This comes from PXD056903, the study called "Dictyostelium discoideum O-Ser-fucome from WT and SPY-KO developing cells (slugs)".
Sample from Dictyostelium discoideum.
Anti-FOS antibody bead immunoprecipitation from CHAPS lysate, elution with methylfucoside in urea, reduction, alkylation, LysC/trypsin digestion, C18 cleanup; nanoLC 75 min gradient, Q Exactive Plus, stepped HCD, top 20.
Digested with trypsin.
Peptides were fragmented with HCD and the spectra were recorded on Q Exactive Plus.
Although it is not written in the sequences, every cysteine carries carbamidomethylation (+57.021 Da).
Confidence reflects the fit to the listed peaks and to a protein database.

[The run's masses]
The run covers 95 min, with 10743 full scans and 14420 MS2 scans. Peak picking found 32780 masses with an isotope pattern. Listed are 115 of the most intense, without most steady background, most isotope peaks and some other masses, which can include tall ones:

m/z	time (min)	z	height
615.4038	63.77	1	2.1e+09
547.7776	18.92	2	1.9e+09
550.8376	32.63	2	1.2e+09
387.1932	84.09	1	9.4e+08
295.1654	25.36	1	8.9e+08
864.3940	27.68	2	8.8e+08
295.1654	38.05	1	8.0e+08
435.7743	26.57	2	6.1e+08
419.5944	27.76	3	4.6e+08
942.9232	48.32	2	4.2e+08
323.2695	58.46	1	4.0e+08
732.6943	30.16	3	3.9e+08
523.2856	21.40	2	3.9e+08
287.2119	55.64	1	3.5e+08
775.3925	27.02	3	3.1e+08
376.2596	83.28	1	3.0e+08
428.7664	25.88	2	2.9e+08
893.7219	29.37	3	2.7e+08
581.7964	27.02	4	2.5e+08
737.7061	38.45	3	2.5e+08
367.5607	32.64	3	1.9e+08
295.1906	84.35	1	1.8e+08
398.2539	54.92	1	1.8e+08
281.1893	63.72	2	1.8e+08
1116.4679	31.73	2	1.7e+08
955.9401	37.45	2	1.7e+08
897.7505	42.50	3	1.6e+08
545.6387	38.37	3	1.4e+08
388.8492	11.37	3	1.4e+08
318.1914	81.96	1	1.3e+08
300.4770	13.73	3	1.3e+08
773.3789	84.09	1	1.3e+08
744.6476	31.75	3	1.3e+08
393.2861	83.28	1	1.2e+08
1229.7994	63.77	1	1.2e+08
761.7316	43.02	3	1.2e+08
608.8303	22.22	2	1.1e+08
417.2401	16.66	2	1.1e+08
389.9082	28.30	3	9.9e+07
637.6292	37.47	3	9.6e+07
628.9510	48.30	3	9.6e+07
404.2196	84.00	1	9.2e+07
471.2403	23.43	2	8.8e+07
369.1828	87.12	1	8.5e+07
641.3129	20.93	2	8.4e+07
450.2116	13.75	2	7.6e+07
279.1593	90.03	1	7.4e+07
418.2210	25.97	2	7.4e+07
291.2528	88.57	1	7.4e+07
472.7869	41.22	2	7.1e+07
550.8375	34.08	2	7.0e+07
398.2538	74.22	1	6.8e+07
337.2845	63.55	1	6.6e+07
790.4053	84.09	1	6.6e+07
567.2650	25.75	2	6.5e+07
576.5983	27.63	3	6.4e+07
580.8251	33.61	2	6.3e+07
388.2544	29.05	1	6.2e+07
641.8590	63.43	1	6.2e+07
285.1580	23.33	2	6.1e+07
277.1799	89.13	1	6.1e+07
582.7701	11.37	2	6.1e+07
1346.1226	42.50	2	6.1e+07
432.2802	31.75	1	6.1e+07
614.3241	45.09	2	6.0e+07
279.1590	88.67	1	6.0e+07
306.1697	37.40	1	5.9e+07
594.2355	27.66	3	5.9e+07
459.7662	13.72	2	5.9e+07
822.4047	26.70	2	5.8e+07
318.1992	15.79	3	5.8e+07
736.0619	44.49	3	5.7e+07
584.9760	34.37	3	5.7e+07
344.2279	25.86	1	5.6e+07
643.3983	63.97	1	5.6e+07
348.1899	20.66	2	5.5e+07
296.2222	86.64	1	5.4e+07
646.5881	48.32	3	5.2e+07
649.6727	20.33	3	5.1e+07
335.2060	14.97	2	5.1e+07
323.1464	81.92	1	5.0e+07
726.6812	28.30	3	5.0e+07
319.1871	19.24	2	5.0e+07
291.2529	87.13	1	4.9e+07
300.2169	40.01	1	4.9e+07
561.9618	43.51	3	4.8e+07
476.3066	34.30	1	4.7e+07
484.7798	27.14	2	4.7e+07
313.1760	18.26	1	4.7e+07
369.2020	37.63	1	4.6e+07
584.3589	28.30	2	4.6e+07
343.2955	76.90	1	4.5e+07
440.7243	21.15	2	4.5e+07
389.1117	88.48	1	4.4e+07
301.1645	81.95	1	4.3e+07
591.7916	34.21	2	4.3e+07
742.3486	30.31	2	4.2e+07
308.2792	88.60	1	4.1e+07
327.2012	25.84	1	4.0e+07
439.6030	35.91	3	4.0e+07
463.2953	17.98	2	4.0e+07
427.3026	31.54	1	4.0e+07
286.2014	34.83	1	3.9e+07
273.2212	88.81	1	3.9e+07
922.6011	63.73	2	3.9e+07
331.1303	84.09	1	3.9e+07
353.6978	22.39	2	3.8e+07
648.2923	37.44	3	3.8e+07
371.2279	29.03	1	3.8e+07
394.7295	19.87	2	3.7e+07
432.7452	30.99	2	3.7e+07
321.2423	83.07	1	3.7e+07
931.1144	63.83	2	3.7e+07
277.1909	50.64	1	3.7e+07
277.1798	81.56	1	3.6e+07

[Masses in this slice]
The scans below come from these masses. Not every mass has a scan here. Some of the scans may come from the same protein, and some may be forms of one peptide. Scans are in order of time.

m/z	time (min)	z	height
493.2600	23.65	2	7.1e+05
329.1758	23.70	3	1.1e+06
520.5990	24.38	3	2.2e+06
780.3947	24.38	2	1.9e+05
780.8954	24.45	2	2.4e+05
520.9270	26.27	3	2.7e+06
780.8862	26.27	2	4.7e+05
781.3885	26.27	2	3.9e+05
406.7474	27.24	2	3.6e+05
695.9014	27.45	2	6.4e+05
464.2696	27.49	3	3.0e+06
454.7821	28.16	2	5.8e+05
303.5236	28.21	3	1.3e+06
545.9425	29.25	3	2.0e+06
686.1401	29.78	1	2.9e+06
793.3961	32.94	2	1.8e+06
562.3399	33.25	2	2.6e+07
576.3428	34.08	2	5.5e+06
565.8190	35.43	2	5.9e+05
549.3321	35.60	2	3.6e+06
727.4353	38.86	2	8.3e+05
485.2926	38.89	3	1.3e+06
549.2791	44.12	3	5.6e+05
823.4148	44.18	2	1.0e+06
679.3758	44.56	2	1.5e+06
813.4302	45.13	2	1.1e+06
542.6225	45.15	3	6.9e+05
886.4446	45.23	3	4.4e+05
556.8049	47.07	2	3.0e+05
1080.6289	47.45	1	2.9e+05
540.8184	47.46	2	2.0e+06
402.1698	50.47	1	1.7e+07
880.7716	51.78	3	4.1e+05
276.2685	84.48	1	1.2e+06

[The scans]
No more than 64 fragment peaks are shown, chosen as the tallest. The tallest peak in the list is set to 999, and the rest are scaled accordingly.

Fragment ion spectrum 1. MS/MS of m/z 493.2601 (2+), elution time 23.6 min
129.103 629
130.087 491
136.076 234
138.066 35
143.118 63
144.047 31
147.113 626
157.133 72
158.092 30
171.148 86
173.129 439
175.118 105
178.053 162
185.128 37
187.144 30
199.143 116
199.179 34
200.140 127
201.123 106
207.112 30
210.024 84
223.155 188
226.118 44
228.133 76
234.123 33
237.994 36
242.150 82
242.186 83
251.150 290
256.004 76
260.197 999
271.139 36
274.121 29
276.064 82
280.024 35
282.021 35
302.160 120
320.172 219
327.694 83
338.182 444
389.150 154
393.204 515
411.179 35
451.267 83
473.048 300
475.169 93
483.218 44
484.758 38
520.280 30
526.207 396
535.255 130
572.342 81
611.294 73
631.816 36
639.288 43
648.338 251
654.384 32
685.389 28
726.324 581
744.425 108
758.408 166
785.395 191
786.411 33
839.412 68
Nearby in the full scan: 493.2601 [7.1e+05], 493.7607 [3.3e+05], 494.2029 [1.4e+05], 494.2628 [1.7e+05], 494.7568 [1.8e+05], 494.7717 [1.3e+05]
Rank 1: SLHLCDIK [0.99]
Source protein: FNIP repeat-containing protein (DDB_G0283195, Q1ZXF9)
Ions assigned: 129.103 [y1-18], 130.087 [y1-17], 147.113 [y1], 173.129 [a2], 201.123 [b2], 223.155 [int(LH-28)], 242.186 [y2-18], 251.150 [int(LH)], 260.197 [y2], 274.121 [int(LC)], 276.064 [int(CD)], 320.172 [b3-18], 338.182 [b3], 389.150 [int(LCD)], 393.204 [y6(2+)], 411.179 [int(HLC)], 451.267 [b4], 526.207 [int(HLCD)], 535.255 [y4], 611.294 [b5], 648.338 [y5], 726.324 [b6], 785.395 [y6], 839.412 [b7]

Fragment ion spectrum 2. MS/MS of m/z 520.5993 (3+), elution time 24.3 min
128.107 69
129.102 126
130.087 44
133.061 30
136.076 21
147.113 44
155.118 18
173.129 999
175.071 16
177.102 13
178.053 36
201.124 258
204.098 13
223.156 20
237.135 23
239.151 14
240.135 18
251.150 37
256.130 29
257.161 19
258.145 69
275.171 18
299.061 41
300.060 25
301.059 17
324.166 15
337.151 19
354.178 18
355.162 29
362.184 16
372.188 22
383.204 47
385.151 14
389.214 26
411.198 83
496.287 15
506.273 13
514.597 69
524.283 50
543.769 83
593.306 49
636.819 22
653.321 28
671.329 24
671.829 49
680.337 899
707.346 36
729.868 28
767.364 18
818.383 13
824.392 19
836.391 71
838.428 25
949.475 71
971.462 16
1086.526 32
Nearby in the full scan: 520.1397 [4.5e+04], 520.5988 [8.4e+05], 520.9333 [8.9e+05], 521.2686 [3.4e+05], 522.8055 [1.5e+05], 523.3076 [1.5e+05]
Rank 1: TVSSVHLENGFNQK [0.99]
Source protein: FNIP repeat-containing protein (DDB_G0283195, Q1ZXF9)
Ions assigned: 129.102 [y1-18], 130.087 [y1-17], 147.113 [y1], 173.129 [a2], 175.071 [int(SS)], 201.124 [b2], 223.156 [int(HL-28)], 237.135 [int(VH)], 251.150 [int(HL)], 257.161 [y2-18], 258.145 [y2-17], 275.171 [y2], 324.166 [int(SVH)], 354.178 [y6(2+)], 372.188 [y3-17], 389.214 [y3], 411.198 [int(SSVH)], 514.597 [parent-18(3+)], 543.769 [y9(2+)], 593.306 [y5], 636.819 [y11(2+)], 671.329 [y12-18(2+)], 671.829 [y12-17(2+)], 680.337 [y12(2+)], 707.346 [y6], 729.868 [y13(2+)], 818.383 [y7-18], 836.391 [y7], 949.475 [y8], 1086.526 [y9]

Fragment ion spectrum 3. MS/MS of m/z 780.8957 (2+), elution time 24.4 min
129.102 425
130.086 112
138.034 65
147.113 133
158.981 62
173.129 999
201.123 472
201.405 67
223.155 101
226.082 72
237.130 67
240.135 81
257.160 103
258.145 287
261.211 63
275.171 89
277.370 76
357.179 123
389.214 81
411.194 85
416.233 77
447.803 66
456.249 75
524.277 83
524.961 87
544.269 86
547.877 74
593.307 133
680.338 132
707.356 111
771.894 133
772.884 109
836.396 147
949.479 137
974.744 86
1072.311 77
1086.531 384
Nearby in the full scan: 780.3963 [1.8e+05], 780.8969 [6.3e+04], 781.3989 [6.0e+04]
Rank 1: TVSSVHLENGFNQK selected as M+1 [0.99]
Source protein: FNIP repeat-containing protein (DDB_G0283195, Q1ZXF9)
Ions assigned: 129.102 [y1-18], 130.086 [y1-17], 147.113 [y1], 173.129 [a2], 201.123 [b2], 257.160 [y2-18], 258.145 [y2-17], 275.171 [y2], 357.179 [b4-18], 389.214 [y3], 456.249 [b5-18], 593.307 [y5], 680.338 [y12(2+)], 707.356 [y6], 771.894 [parent-17(2+)], 836.396 [y7], 949.479 [y8], 1086.531 [y9]

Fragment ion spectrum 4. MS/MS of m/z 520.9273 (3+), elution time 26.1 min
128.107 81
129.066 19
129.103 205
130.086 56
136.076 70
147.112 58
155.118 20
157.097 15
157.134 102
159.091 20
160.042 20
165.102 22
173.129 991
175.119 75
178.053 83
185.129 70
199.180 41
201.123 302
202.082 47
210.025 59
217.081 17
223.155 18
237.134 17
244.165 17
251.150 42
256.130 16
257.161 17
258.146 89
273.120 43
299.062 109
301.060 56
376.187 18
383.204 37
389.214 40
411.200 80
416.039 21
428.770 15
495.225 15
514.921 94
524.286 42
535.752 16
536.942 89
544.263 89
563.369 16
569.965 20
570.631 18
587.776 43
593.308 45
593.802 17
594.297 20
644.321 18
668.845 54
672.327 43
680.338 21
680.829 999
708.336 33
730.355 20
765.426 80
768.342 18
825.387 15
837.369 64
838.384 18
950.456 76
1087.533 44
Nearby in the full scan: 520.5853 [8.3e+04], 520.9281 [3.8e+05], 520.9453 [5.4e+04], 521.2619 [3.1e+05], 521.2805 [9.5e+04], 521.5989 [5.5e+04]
Rank 1: TVSSVHLEDGFNQK [0.99]
Source protein: FNIP repeat-containing protein (DDB_G0283195, Q1ZXF9)
Ions assigned: 129.103 [y1-18], 130.086 [y1-17], 147.112 [y1], 173.129 [a2], 201.123 [b2], 223.155 [int(HL-28)], 237.134 [int(VH)], 251.150 [int(HL)], 257.161 [y2-18], 258.146 [y2-17], 389.214 [y3], 411.200 [int(SSVH)], 514.921 [parent-18(3+)], 535.752 [y9-17(2+)], 544.263 [y9(2+)], 593.308 [y5], 593.802 [y10(2+)], 672.327 [y12-17(2+)], 680.829 [y12(2+)], 708.336 [y6], 730.355 [y13(2+)], 837.369 [y7], 950.456 [y8], 1087.533 [y9]

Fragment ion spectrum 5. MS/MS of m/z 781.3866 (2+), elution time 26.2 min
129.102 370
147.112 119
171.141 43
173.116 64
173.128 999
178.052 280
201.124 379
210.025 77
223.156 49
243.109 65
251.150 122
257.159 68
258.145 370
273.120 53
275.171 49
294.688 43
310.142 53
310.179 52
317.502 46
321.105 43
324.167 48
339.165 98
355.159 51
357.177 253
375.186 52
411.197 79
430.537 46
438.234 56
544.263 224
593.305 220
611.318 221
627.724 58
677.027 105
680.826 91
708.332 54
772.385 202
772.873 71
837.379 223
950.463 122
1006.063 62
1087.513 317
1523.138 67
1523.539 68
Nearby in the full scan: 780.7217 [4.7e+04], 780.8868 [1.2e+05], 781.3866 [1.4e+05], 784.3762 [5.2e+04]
Rank 1: TVSSVHLEDGFNQK selected as M+1 [0.99]
Source protein: FNIP repeat-containing protein (DDB_G0283195, Q1ZXF9)
Ions assigned: 129.102 [y1-18], 147.112 [y1], 173.128 [a2], 201.124 [b2], 223.156 [int(HL-28)], 243.109 [int(NQ)], 251.150 [int(HL)], 257.159 [y2-18], 258.145 [y2-17], 275.171 [y2], 324.167 [int(SVH)], 357.177 [b4-18], 375.186 [b4], 411.197 [int(SSVH)], 544.263 [y9(2+)], 593.305 [y5], 611.318 [b6], 680.826 [y12(2+)], 708.332 [y6], 772.385 [parent-17(2+)], 837.379 [y7], 950.463 [y8], 1087.513 [y9]

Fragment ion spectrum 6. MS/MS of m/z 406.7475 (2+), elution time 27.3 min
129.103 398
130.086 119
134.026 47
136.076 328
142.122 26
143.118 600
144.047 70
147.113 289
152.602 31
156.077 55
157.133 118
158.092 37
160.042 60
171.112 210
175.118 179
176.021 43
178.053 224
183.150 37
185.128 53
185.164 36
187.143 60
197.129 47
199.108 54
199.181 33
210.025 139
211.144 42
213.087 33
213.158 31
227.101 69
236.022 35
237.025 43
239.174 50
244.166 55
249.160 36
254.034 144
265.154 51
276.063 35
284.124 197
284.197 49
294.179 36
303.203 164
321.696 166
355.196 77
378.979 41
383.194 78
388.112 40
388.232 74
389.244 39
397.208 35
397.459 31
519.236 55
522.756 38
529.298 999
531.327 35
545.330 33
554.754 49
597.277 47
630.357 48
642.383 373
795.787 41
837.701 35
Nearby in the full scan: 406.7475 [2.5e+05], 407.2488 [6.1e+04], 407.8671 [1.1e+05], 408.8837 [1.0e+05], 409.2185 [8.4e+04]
Rank 1: unassigned

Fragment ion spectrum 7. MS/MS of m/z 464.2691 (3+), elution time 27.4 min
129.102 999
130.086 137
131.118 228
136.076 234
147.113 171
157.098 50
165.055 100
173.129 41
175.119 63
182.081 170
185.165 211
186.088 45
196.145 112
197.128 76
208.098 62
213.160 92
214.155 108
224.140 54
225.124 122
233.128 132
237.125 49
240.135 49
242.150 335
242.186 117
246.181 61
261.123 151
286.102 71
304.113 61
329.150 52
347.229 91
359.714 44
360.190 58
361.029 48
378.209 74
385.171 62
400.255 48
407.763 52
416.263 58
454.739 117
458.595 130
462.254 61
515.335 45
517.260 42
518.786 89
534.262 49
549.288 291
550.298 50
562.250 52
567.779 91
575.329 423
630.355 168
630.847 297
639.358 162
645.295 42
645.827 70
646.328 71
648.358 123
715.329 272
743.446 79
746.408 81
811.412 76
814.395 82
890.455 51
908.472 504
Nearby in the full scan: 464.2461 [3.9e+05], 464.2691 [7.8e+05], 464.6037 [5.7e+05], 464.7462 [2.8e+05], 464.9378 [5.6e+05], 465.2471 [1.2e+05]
Rank 1: LQIKPYVSDTVK [0.99]
Source protein: FNIP repeat-containing protein (DDB_G0283195, Q1ZXF9)
Ions assigned: 129.102 [y1-18], 130.086 [y1-17], 136.076 [Y immonium], 147.113 [y1], 214.155 [a2], 224.140 [b2-18], 225.124 [b2-17], 233.128 [int(PY-28)], 242.150 [b2], 242.186 [int(IK)], 246.181 [y2], 261.123 [int(PY)], 286.102 [int(SDT-18)], 304.113 [int(SDT)], 347.229 [y3], 360.190 [int(PYV)], 454.739 [y8(2+)], 458.595 [parent-17(3+)], 462.254 [y4], 518.786 [y9(2+)], 549.288 [y5], 562.250 [int(PYVSD)], 575.329 [y10(2+)], 630.847 [y11-17(2+)], 639.358 [y11(2+)], 648.358 [y6], 743.446 [b6], 811.412 [y7], 890.455 [y8-18], 908.472 [y8]

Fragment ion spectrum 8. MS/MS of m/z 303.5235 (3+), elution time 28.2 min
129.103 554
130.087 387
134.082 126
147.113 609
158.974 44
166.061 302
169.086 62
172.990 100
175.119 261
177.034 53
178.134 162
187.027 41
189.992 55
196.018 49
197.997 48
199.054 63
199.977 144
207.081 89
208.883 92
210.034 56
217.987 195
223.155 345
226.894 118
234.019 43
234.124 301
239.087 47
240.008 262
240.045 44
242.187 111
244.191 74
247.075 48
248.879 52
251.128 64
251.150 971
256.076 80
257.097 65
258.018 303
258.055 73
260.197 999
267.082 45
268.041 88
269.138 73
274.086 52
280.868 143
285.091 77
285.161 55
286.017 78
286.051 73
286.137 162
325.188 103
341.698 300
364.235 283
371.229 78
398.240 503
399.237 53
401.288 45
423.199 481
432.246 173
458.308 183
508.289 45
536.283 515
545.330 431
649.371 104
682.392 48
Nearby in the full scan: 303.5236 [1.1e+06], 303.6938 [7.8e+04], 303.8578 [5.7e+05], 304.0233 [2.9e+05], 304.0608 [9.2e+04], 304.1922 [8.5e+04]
Rank 1: LLHLGDIK [0.99]
Source protein: FNIP repeat-containing protein (DDB_G0283195, Q1ZXF9)
Ions assigned: 129.103 [y1-18], 130.087 [y1-17], 147.113 [y1], 242.187 [y2-18], 260.197 [y2], 325.188 [b6(2+)], 341.698 [y6(2+)], 364.235 [b3], 398.240 [y7(2+)], 423.199 [int(HLGD)], 432.246 [y4], 545.330 [y5], 649.371 [b6], 682.392 [y6]

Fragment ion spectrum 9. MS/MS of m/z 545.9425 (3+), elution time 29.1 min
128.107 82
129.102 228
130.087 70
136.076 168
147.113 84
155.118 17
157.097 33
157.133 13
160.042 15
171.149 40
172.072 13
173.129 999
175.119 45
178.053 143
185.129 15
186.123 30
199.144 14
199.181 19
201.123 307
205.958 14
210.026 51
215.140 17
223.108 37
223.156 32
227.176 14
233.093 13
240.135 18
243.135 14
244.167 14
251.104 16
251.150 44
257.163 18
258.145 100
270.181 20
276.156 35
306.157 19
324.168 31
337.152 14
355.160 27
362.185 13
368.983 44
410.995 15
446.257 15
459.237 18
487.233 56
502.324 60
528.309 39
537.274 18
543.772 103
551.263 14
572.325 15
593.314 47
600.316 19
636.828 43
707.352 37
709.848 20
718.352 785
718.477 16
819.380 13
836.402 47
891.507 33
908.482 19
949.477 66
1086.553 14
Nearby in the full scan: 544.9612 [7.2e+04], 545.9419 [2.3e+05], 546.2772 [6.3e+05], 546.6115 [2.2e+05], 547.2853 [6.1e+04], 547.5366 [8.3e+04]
Rank 1: TVYSVHLENGFNQK [0.99]
Source protein: FNIP repeat-containing protein (DDB_G0283195, Q1ZXF9)
Ions assigned: 129.102 [y1-18], 130.087 [y1-17], 136.076 [Y immonium], 147.113 [y1], 172.072 [int(NG)], 173.129 [a2], 201.123 [b2], 215.140 [int(LE-28)], 223.108 [int(YS-28)], 223.156 [int(HL-28)], 233.093 [int(YS-18)], 243.135 [int(LE)], 251.104 [int(YS)], 251.150 [int(HL)], 257.163 [y2-18], 258.145 [y2-17], 306.157 [int(SVH-18)], 324.168 [int(SVH)], 487.233 [int(YSVH)], 543.772 [y9(2+)], 593.314 [y5], 636.828 [y11(2+)], 707.352 [y6], 709.848 [y12-17(2+)], 718.352 [y12(2+)], 819.380 [y7-17], 836.402 [y7], 949.477 [y8], 1086.553 [y9]

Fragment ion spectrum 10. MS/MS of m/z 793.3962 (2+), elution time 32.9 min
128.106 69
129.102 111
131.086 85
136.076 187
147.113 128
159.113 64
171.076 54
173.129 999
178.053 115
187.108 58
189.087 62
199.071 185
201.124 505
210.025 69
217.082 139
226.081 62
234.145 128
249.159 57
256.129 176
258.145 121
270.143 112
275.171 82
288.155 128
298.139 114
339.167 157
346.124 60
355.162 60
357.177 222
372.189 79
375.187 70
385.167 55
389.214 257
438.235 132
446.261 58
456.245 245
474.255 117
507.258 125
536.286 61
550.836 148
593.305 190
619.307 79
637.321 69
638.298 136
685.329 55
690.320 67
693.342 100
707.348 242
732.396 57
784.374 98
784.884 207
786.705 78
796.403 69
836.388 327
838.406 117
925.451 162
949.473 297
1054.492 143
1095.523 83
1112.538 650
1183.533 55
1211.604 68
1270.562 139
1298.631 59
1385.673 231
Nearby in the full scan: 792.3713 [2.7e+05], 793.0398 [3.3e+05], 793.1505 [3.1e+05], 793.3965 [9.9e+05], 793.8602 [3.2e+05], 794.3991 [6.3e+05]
Rank 1: TVSSVYLENGFNQK [0.99]
Source protein: FNIP repeat-containing protein (DDB_G0283195, Q1ZXF9)
Ions assigned: 129.102 [y1-18], 136.076 [Y immonium], 147.113 [y1], 159.113 [int(VS-28)], 173.129 [a2], 187.108 [int(VS)], 201.124 [b2], 258.145 [y2-17], 270.143 [b3-18], 275.171 [y2], 288.155 [b3], 357.177 [b4-18], 372.189 [y3-17], 375.187 [b4], 389.214 [y3], 446.261 [a5], 456.245 [b5-18], 474.255 [b5], 536.286 [y4], 593.305 [y5], 619.307 [b6-18], 637.321 [b6], 690.320 [y6-17], 693.342 [y12(2+)], 707.348 [y6], 732.396 [b7-18], 784.884 [parent-17(2+)], 836.388 [y7], 949.473 [y8], 1095.523 [y9-17], 1112.538 [y9], 1211.604 [y10], 1298.631 [y11], 1385.673 [y12]

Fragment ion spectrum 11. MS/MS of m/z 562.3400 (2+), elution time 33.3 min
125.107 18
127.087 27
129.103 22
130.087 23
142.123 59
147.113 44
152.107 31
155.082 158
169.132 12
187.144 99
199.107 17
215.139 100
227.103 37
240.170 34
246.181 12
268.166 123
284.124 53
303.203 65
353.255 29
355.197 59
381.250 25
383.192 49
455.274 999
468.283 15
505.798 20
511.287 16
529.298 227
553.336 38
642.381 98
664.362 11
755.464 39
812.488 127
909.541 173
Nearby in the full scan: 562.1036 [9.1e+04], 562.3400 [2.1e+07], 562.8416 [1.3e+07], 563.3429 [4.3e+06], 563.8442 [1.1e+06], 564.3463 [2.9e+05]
Rank 1: LTPGILPEGVK [0.99]
Source protein: FNIP repeat-containing protein (DDB_G0283195, Q1ZXF9)
Ions assigned: 127.087 [int(PG-28)], 129.103 [y1-18], 130.087 [y1-17], 147.113 [y1], 155.082 [int(PG)], 187.144 [a2], 199.107 [int(TP)], 215.139 [b2], 227.103 [int(PE)], 246.181 [y2], 268.166 [int(PGI)], 284.124 [int(PEG)], 303.203 [y3], 381.250 [int(PGIL)], 383.192 [int(PEGV)], 455.274 [y9(2+)], 505.798 [y10(2+)], 511.287 [y5-18], 529.298 [y5], 553.336 [parent-18(2+)], 642.381 [y6], 755.464 [y7], 812.488 [y8], 909.541 [y9]

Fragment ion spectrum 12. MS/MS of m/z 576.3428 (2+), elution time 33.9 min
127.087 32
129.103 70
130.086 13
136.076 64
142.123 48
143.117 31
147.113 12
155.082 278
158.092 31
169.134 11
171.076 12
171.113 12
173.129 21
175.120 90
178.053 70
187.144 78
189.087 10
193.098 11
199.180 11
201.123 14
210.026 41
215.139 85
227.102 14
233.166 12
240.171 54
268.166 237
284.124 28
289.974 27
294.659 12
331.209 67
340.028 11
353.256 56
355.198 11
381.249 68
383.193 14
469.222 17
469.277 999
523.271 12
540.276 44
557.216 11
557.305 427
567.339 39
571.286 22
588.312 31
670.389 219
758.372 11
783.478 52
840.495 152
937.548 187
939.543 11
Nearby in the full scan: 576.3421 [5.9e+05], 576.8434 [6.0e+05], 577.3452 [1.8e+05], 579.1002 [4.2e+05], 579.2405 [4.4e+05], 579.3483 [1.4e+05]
Rank 1: LTPGILPEGVR [0.99]
Source protein: FNIP repeat-containing protein (DDB_G0283195, Q1ZXF9)
Ions assigned: 127.087 [int(PG-28)], 143.117 [int(GI-28)], 155.082 [int(PG)], 158.092 [y1-17], 171.113 [int(GI)], 175.120 [y1], 187.144 [a2], 215.139 [b2], 227.102 [int(PE)], 268.166 [int(PGI)], 284.124 [int(PEG)], 331.209 [y3], 381.249 [int(PGIL)], 383.193 [int(PEGV)], 469.277 [y9(2+)], 540.276 [y5-17], 557.305 [y5], 567.339 [parent-18(2+)], 670.389 [y6], 783.478 [y7], 840.495 [y8], 937.548 [y9]

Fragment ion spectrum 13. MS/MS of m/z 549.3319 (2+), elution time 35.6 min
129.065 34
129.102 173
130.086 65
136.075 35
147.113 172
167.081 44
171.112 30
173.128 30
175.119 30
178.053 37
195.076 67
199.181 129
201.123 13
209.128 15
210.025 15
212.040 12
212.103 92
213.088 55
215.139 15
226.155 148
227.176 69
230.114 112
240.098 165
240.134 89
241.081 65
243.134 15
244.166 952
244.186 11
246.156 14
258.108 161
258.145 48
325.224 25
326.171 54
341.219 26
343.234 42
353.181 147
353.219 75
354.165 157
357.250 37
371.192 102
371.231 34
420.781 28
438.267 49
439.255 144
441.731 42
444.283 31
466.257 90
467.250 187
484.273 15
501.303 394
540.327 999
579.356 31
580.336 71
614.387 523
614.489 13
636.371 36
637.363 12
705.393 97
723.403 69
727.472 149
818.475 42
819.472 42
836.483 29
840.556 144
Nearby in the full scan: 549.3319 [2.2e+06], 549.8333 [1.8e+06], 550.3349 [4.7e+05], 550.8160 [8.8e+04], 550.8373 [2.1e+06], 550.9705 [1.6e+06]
Rank 1: QELIIGSIPK [0.99]
Source protein: FNIP repeat-containing protein (DDB_G0283195, Q1ZXF9)
Ions assigned: 129.102 [y1-18], 130.086 [y1-17], 147.113 [y1], 171.112 [int(IG)], 173.128 [int(SI-28)], 199.181 [int(LI-28)], 201.123 [int(SI)], 215.139 [int(EL-28)], 226.155 [y2-18], 227.176 [int(LI)], 230.114 [a2], 240.098 [b2-18], 240.134 [int(IGS-18)], 241.081 [b2-17], 243.134 [int(EL)], 244.166 [y2], 258.108 [b2], 258.145 [int(IGS)], 353.181 [b3-18], 354.165 [b3-17], 357.250 [y3], 371.192 [b3], 371.231 [int(IIGS)], 420.781 [y8(2+)], 444.283 [y4], 467.250 [b4-17], 484.273 [b4], 501.303 [y5], 540.327 [parent-18(2+)], 579.356 [b5-18], 580.336 [b5-17], 614.387 [y6], 636.371 [b6-18], 723.403 [b7-18], 727.472 [y7], 836.483 [b8-18], 840.556 [y8]

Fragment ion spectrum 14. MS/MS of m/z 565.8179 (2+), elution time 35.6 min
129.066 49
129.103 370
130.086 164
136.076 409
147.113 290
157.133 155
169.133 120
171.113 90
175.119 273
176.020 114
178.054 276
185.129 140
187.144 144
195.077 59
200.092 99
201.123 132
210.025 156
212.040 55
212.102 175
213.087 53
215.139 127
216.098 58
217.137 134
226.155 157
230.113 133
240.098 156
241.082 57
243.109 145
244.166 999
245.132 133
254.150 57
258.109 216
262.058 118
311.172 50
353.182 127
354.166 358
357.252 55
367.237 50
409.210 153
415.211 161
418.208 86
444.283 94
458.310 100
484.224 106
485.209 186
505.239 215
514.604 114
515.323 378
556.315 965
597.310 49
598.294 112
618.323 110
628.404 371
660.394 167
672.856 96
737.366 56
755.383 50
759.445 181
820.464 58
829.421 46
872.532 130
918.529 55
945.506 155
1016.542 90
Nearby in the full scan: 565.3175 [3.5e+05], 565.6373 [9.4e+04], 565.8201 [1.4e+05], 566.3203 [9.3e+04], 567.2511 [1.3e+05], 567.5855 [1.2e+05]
Rank 1: QELMIASIPK selected as M+1 [0.99]
Source protein: FNIP repeat-containing protein (DDB_G0283195, Q1ZXF9)
Ions assigned: 129.103 [y1-18], 130.086 [y1-17], 147.113 [y1], 157.133 [int(IA-28)], 185.129 [int(IA)], 201.123 [int(SI)], 217.137 [int(LM-28)], 226.155 [y2-18], 230.113 [a2], 240.098 [b2-18], 241.082 [b2-17], 244.166 [y2], 245.132 [int(LM)], 258.109 [b2], 353.182 [b3-18], 354.166 [b3-17], 357.252 [y3], 444.283 [y4], 484.224 [b4-18], 485.209 [b4-17], 515.323 [y5], 556.315 [parent-18(2+)], 597.310 [b5-18], 598.294 [b5-17], 628.404 [y6], 755.383 [b7-18], 759.445 [y7], 872.532 [y8]

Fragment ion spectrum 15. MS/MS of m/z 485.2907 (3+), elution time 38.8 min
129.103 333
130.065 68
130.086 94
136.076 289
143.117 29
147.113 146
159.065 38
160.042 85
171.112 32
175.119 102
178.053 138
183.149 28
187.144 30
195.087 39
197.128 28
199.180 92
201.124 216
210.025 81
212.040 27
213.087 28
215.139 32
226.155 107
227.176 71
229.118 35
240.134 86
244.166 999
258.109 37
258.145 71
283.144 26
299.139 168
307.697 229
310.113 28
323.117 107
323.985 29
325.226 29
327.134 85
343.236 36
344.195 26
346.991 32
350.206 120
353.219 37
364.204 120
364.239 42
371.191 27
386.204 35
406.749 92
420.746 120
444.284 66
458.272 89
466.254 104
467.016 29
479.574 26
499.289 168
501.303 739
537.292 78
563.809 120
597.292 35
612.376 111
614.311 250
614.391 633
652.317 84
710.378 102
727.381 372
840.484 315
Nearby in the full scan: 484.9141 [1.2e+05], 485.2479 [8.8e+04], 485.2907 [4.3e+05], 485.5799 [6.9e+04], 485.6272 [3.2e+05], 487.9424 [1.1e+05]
Compared with scan 13, the neutral mass is about 356.20 Da heavier. Shared peaks include that scan's y1, y2, y4, y5 and y6. Shifted by that mass: scan 13's b2 to 614.311 (b5 here), b4 to 840.484 (b7 here).
Rank 1: DIKQELIIGSIPK [0.99]
Source protein: FNIP repeat-containing protein (DDB_G0283195, Q1ZXF9)
Ions assigned: 129.103 [y1-18], 130.086 [y1-17], 143.117 [int(IG-28)], 147.113 [y1], 171.112 [int(IG)], 199.180 [int(LI-28)], 201.124 [a2], 226.155 [y2-18], 227.176 [int(LI)], 229.118 [b2], 240.134 [int(IGS-18)], 244.166 [y2], 258.109 [int(QE)], 258.145 [int(IGS)], 307.697 [y6(2+)], 364.204 [b6(2+)], 364.239 [y7(2+)], 371.191 [int(QEL)], 386.204 [int(KQE)], 420.746 [b7(2+)], 444.284 [y4], 499.289 [int(IKQE)], 501.303 [y5], 597.292 [b5-17], 614.311 [b5], 614.391 [y6], 710.378 [b6-17], 840.484 [b7]

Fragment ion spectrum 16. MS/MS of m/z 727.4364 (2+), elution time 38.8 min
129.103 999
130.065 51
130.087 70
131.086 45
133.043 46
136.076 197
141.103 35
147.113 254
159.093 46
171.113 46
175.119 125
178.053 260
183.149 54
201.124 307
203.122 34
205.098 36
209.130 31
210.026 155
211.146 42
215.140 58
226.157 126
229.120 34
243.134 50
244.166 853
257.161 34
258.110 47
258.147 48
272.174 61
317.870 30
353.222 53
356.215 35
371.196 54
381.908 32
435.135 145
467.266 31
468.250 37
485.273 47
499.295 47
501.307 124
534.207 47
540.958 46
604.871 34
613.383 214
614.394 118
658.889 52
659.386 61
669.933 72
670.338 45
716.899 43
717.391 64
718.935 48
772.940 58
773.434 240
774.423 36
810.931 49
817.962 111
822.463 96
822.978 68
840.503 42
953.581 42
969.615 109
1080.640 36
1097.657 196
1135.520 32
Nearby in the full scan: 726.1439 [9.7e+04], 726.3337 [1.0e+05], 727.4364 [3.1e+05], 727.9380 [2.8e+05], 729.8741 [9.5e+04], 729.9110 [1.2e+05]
Same neutral mass as scan 15, in a different charge state and at about the same time. Recurring here: scan 15's b2, b7, y1, y2, y5 and y6.
Rank 1: DIKQELIIGSIPK [0.99]
Source protein: FNIP repeat-containing protein (DDB_G0283195, Q1ZXF9)
Ions assigned: 129.103 [y1-18], 130.087 [y1-17], 147.113 [y1], 171.113 [int(IG)], 183.149 [int(IP-28)], 201.124 [a2], 211.146 [int(IP)], 215.140 [int(EL-28)], 226.157 [y2-18], 229.120 [b2], 243.134 [int(EL)], 244.166 [y2], 257.161 [int(KQ)], 258.110 [int(QE)], 258.147 [int(IGS)], 371.196 [int(QEL)], 467.266 [b4-18], 468.250 [b4-17], 485.273 [b4], 499.295 [int(IKQE)], 501.307 [y5], 604.871 [y11-17(2+)], 613.383 [y11(2+)], 614.394 [y6], 669.933 [y12(2+)], 718.935 [parent-17(2+)], 822.463 [b7-18], 840.503 [b7], 953.581 [b8], 969.615 [y9], 1080.640 [y10-17], 1097.657 [y10]

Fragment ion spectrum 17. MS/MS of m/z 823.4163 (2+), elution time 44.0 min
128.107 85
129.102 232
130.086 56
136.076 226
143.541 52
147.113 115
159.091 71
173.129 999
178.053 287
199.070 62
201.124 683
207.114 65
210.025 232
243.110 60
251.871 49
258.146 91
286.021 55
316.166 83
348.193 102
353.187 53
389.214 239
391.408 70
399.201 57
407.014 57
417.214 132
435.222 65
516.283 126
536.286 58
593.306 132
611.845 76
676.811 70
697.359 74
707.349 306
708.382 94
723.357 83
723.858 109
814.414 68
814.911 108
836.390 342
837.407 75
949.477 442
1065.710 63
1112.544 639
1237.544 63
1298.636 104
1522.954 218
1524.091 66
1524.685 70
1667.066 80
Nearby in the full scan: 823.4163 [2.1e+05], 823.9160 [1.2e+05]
Rank 1: TVFSVYLENGFNQK [0.99]
Source protein: FNIP repeat-containing protein (DDB_G0283195, Q1ZXF9)
Ions assigned: 129.102 [y1-18], 130.086 [y1-17], 136.076 [Y immonium], 147.113 [y1], 173.129 [a2], 201.124 [b2], 243.110 [int(NQ)], 258.146 [y2-17], 348.193 [b3], 389.214 [y3], 417.214 [b4-18], 435.222 [b4], 516.283 [b5-18], 536.286 [y4], 593.306 [y5], 697.359 [b6], 707.349 [y6], 723.357 [y12(2+)], 723.858 [y12(2+) M+1], 814.414 [parent-18(2+)], 814.911 [parent-17(2+)], 836.390 [y7], 949.477 [y8], 1112.544 [y9], 1298.636 [y11]

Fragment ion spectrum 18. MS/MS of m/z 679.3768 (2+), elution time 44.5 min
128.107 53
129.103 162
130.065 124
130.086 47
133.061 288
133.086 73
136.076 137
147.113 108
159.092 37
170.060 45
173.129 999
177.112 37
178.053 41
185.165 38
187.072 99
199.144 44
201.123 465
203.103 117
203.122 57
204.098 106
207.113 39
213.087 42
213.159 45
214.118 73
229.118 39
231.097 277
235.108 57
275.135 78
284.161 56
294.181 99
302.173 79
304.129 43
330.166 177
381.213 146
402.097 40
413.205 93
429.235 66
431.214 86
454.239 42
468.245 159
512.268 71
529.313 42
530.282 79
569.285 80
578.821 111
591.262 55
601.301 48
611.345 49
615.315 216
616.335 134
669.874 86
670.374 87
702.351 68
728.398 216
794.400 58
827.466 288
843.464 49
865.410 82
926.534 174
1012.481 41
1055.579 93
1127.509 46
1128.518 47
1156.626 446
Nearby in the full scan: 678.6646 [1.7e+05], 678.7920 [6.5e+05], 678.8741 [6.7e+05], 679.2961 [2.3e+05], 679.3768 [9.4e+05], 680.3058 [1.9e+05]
Rank 1: TVTEVVIFSSFK selected as M+1 [0.99]
Source protein: FNIP repeat-containing protein (DDB_G0283195, Q1ZXF9)
Ions assigned: 129.103 [y1-18], 130.086 [y1-17], 147.113 [y1], 173.129 [a2], 185.165 [int(VI-28)], 199.144 [int(VV)], 201.123 [b2], 203.103 [int(TE-28)], 207.113 [int(FS-28)], 213.087 [int(TE-18)], 213.159 [int(VI)], 229.118 [int(EV)], 231.097 [int(TE)], 235.108 [int(FS)], 284.161 [b3-18], 294.181 [y2], 302.173 [b3], 330.166 [int(VTE)], 381.213 [y3], 413.205 [b4-18], 429.235 [int(VTEV)], 431.214 [b4], 468.245 [y4], 512.268 [b5-18], 530.282 [b5], 578.821 [y10(2+)], 611.345 [b6-18], 615.315 [y5], 669.874 [parent-18(2+)], 670.374 [parent-18(2+) M+1], 728.398 [y6], 827.466 [y7], 926.534 [y8], 1055.579 [y9], 1156.626 [y10]

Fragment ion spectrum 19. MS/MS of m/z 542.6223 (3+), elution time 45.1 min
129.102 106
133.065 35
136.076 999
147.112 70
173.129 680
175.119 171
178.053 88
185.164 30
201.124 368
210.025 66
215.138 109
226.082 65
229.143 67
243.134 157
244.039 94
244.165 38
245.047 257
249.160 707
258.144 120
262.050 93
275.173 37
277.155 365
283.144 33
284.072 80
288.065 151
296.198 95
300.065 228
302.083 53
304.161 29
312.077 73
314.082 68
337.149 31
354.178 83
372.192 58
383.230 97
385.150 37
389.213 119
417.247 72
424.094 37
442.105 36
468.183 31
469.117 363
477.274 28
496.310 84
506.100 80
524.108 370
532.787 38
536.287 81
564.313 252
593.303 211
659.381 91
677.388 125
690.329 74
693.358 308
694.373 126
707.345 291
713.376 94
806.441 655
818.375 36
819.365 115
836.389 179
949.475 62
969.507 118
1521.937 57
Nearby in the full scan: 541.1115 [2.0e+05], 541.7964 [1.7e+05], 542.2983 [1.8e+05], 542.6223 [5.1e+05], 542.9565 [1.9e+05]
Rank 1: TVLSLYLENGFNQK [0.99]
Source protein: FNIP repeat-containing protein (DDB_G0283195, Q1ZXF9)
Ions assigned: 129.102 [y1-18], 136.076 [Y immonium], 147.112 [y1], 173.129 [a2], 201.124 [b2], 215.138 [int(LE-28)], 243.134 [int(LE)], 249.160 [int(LY-28)], 258.144 [y2-17], 275.173 [y2], 277.155 [int(LY)], 296.198 [b3-18], 354.178 [y6(2+)], 372.192 [y3-17], 383.230 [b4-18], 389.213 [y3], 477.274 [int(LSLY)], 496.310 [b5-18], 536.287 [y4], 593.303 [y5], 659.381 [b6-18], 677.388 [b6], 690.329 [y6-17], 707.345 [y6], 713.376 [y12(2+)], 818.375 [y7-18], 819.365 [y7-17], 836.389 [y7], 949.475 [y8]

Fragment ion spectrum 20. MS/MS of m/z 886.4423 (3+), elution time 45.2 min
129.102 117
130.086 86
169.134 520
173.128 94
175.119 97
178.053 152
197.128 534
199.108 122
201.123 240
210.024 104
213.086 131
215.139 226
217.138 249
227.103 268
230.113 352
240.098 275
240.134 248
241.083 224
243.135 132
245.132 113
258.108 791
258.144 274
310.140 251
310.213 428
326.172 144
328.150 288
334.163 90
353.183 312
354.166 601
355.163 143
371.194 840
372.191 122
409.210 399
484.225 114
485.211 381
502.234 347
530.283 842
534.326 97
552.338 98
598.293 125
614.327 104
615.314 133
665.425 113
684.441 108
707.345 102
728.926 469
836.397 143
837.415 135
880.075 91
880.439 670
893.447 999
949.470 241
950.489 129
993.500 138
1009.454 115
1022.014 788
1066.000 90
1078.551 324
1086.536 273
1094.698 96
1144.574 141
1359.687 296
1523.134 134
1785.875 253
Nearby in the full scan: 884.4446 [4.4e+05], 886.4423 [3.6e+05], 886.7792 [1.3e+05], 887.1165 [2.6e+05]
Compared with scan 2, this peptide measures about 1097.53 Da heavier. Recurring here: that scan's y6, y7, y8 and y9.
Rank 1: QELMIGSIPETVSSVHLENGFNQK [0.90]
Source protein: FNIP repeat-containing protein (DDB_G0283195, Q1ZXF9)
Ions assigned: 129.102 [y1-18], 130.086 [y1-17], 173.128 [int(SI-28)], 199.108 [int(PE-28)], 201.123 [int(SI)], 215.139 [int(EL-28)], 217.138 [int(LM-28)], 227.103 [int(PE)], 230.113 [a2], 240.098 [b2-18], 241.083 [b2-17], 243.135 [int(EL)], 245.132 [int(LM)], 258.108 [b2], 258.144 [y2-17], 310.140 [int(PET-18)], 328.150 [int(PET)], 353.183 [b3-18], 354.166 [b3-17], 371.194 [b3], 372.191 [y3-17], 484.225 [b4-18], 485.211 [b4-17], 502.234 [b4], 598.293 [b5-17], 615.314 [b5], 707.345 [y6], 836.397 [y7], 880.439 [parent-18(3+)], 893.447 [y16(2+)], 949.470 [y8], 993.500 [y18(2+)], 1022.014 [y19(2+)], 1078.551 [y20(2+)], 1086.536 [y9], 1359.687 [y12], 1785.875 [y16]

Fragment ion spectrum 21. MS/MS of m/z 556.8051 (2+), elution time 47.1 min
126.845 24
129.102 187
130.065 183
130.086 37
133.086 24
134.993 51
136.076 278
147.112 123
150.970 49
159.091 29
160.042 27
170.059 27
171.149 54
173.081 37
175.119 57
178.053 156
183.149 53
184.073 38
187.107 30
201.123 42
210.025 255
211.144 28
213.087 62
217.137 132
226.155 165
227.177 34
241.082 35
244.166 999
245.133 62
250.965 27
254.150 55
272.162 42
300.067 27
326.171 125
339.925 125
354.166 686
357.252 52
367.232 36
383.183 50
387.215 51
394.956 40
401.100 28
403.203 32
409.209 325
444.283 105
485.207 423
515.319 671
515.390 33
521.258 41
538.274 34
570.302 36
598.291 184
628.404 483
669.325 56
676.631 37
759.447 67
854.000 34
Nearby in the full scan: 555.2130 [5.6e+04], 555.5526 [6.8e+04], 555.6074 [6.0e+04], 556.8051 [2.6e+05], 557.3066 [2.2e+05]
Rank 1: [-17.0265]-QELMIASIPK [0.99]
Source protein: FNIP repeat-containing protein (DDB_G0283195, Q1ZXF9)
Ions assigned: 129.102 [y1-18], 130.086 [y1-17], 147.112 [y1], 183.149 [int(IP-28)], 201.123 [int(SI)], 211.144 [int(IP)], 213.087 [a2], 217.137 [int(LM-28)], 226.155 [y2-18], 241.082 [b2], 244.166 [y2], 245.133 [int(LM)], 254.150 [int(IAS-18)], 272.162 [int(IAS)], 326.171 [a3], 354.166 [b3], 357.252 [y3], 403.203 [int(MIAS)], 444.283 [y4], 485.207 [b4], 515.319 [y5], 598.291 [b5], 628.404 [y6], 669.325 [b6], 759.447 [y7]

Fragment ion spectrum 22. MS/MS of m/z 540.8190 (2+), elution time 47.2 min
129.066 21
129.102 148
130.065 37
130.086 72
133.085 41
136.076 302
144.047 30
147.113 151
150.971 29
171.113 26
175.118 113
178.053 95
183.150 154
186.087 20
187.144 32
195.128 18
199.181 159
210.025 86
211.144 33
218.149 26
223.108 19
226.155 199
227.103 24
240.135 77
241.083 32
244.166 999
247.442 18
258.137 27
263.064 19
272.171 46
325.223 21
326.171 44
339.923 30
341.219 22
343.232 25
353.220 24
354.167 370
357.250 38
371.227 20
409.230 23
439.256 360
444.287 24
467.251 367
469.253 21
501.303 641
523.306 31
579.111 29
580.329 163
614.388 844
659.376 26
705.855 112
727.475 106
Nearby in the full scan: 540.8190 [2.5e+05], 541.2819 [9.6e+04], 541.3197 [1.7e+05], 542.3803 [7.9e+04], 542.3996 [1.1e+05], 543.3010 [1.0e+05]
Against scan 13, this peptide measures about 17.03 Da lighter. Recurring here: scan 13's y1, y2, y3, y4, y5, y6 and y7. Shifted by that mass: scan 13's b2 to 241.083, b3 to 354.167, b4 to 467.251.
Rank 1: [-17.0265]-QELIIGSIPK [0.99]
Source protein: FNIP repeat-containing protein (DDB_G0283195, Q1ZXF9)
Ions assigned: 129.102 [y1-18], 130.086 [y1-17], 147.113 [y1], 171.113 [int(IG)], 183.150 [int(IP-28)], 211.144 [int(IP)], 226.155 [y2-18], 241.083 [b2], 244.166 [y2], 326.171 [a3], 354.167 [b3], 357.250 [y3], 371.227 [int(IIGS)], 439.256 [a4], 444.287 [y4], 467.251 [b4], 501.303 [y5], 614.388 [y6], 727.475 [y7]

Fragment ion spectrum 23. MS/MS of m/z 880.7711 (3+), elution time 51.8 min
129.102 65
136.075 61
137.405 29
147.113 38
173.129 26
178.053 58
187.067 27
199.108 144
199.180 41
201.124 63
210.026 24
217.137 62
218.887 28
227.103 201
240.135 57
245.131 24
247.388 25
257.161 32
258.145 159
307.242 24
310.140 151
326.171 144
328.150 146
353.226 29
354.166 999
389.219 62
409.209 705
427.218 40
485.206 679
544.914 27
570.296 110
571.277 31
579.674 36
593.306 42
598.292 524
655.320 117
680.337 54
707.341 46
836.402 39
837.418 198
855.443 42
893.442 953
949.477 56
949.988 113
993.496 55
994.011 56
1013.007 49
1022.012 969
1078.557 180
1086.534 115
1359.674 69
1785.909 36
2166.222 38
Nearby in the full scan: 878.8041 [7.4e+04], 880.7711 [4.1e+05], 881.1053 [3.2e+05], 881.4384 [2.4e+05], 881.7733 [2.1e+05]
Against scan 20, the neutral mass is about 17.01 Da lighter. The peaks in common include that scan's y8, y9, y12, y16, y16(2+), y18(2+), y19(2+) and y20(2+). Moved by the same mass: that scan's b5 to 598.292.
Rank 1: [-17.0265]-QELMIGSIPETVSSVHLENGFNQK [0.99]
Source protein: FNIP repeat-containing protein (DDB_G0283195, Q1ZXF9)
Ions assigned: 129.102 [y1-18], 147.113 [y1], 173.129 [int(SI-28)], 199.108 [int(PE-28)], 201.124 [int(SI)], 217.137 [int(LM-28)], 227.103 [int(PE)], 245.131 [int(LM)], 257.161 [y2-18], 258.145 [y2-17], 310.140 [int(PET-18)], 326.171 [a3], 328.150 [int(PET)], 354.166 [b3], 389.219 [y3], 427.218 [int(SIPE)], 485.206 [b4], 570.296 [a5], 593.306 [y5], 598.292 [b5], 655.320 [b6], 680.337 [y12(2+)], 707.341 [y6], 836.402 [y7], 837.418 [b8-18], 855.443 [b8], 893.442 [y16(2+)], 949.477 [y8], 949.988 [y17(2+)], 993.496 [y18(2+)], 1013.007 [y19-18(2+)], 1022.012 [y19(2+)], 1078.557 [y20(2+)], 1086.534 [y9], 1359.674 [y12], 1785.909 [y16]

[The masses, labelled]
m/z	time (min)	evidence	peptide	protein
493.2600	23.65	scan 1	SLHLCDIK	FNIP repeat-containing protein (Q1ZXF9)
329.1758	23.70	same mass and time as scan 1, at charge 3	SLHLCDIK	FNIP repeat-containing protein (Q1ZXF9)
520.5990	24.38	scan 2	TVSSVHLENGFNQK	FNIP repeat-containing protein (Q1ZXF9)
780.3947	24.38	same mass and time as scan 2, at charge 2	TVSSVHLENGFNQK	FNIP repeat-containing protein (Q1ZXF9)
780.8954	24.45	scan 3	TVSSVHLENGFNQK selected as M+1	FNIP repeat-containing protein (Q1ZXF9)
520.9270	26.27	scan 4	TVSSVHLEDGFNQK	FNIP repeat-containing protein (Q1ZXF9)
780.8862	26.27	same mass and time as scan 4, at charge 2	TVSSVHLEDGFNQK	FNIP repeat-containing protein (Q1ZXF9)
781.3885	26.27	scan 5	TVSSVHLEDGFNQK selected as M+1	FNIP repeat-containing protein (Q1ZXF9)
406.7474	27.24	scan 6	no label	-
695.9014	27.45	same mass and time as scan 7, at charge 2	LQIKPYVSDTVK	FNIP repeat-containing protein (Q1ZXF9)
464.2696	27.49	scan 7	LQIKPYVSDTVK	FNIP repeat-containing protein (Q1ZXF9)
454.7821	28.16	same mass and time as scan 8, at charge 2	LLHLGDIK	FNIP repeat-containing protein (Q1ZXF9)
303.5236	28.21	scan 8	LLHLGDIK	FNIP repeat-containing protein (Q1ZXF9)
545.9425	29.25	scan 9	TVYSVHLENGFNQK	FNIP repeat-containing protein (Q1ZXF9)
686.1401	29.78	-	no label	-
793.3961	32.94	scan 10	TVSSVYLENGFNQK	FNIP repeat-containing protein (Q1ZXF9)
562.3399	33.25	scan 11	LTPGILPEGVK	FNIP repeat-containing protein (Q1ZXF9)
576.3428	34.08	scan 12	LTPGILPEGVR	FNIP repeat-containing protein (Q1ZXF9)
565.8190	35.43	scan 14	QELMIASIPK selected as M+1	FNIP repeat-containing protein (Q1ZXF9)
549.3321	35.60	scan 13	QELIIGSIPK	FNIP repeat-containing protein (Q1ZXF9)
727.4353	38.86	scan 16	DIKQELIIGSIPK	FNIP repeat-containing protein (Q1ZXF9)
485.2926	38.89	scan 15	DIKQELIIGSIPK	FNIP repeat-containing protein (Q1ZXF9)
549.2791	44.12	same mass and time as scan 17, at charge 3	TVFSVYLENGFNQK	FNIP repeat-containing protein (Q1ZXF9)
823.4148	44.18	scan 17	TVFSVYLENGFNQK	FNIP repeat-containing protein (Q1ZXF9)
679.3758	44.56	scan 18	TVTEVVIFSSFK selected as M+1	FNIP repeat-containing protein (Q1ZXF9)
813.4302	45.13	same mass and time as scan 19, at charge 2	TVLSLYLENGFNQK	FNIP repeat-containing protein (Q1ZXF9)
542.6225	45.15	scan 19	TVLSLYLENGFNQK	FNIP repeat-containing protein (Q1ZXF9)
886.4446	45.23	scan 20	QELMIGSIPETVSSVHLENGFNQK	FNIP repeat-containing protein (Q1ZXF9)
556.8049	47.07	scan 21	[-17.0265]-QELMIASIPK	FNIP repeat-containing protein (Q1ZXF9)
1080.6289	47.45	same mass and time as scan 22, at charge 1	[-17.0265]-QELIIGSIPK	FNIP repeat-containing protein (Q1ZXF9)
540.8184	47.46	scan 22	[-17.0265]-QELIIGSIPK	FNIP repeat-containing protein (Q1ZXF9)
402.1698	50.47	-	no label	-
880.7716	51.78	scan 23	[-17.0265]-QELMIGSIPETVSSVHLENGFNQK	FNIP repeat-containing protein (Q1ZXF9)
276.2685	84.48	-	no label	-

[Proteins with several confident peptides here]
- Scans 1, 2, 3, 4, 5, 7, 8, 9, 10, 11, 12, 13, 14, 15, 16, 17, 18, 19, 20, 21, 22 and 23: 16 peptides of FNIP repeat-containing protein (DDB_G0283195, Q1ZXF9). These scans cover residues 626-660, 666-692, 722-746, 765-778, 808-821, 876-883, 894-907, 927-950, 962-969 and 980-1003 of its 1007 residues.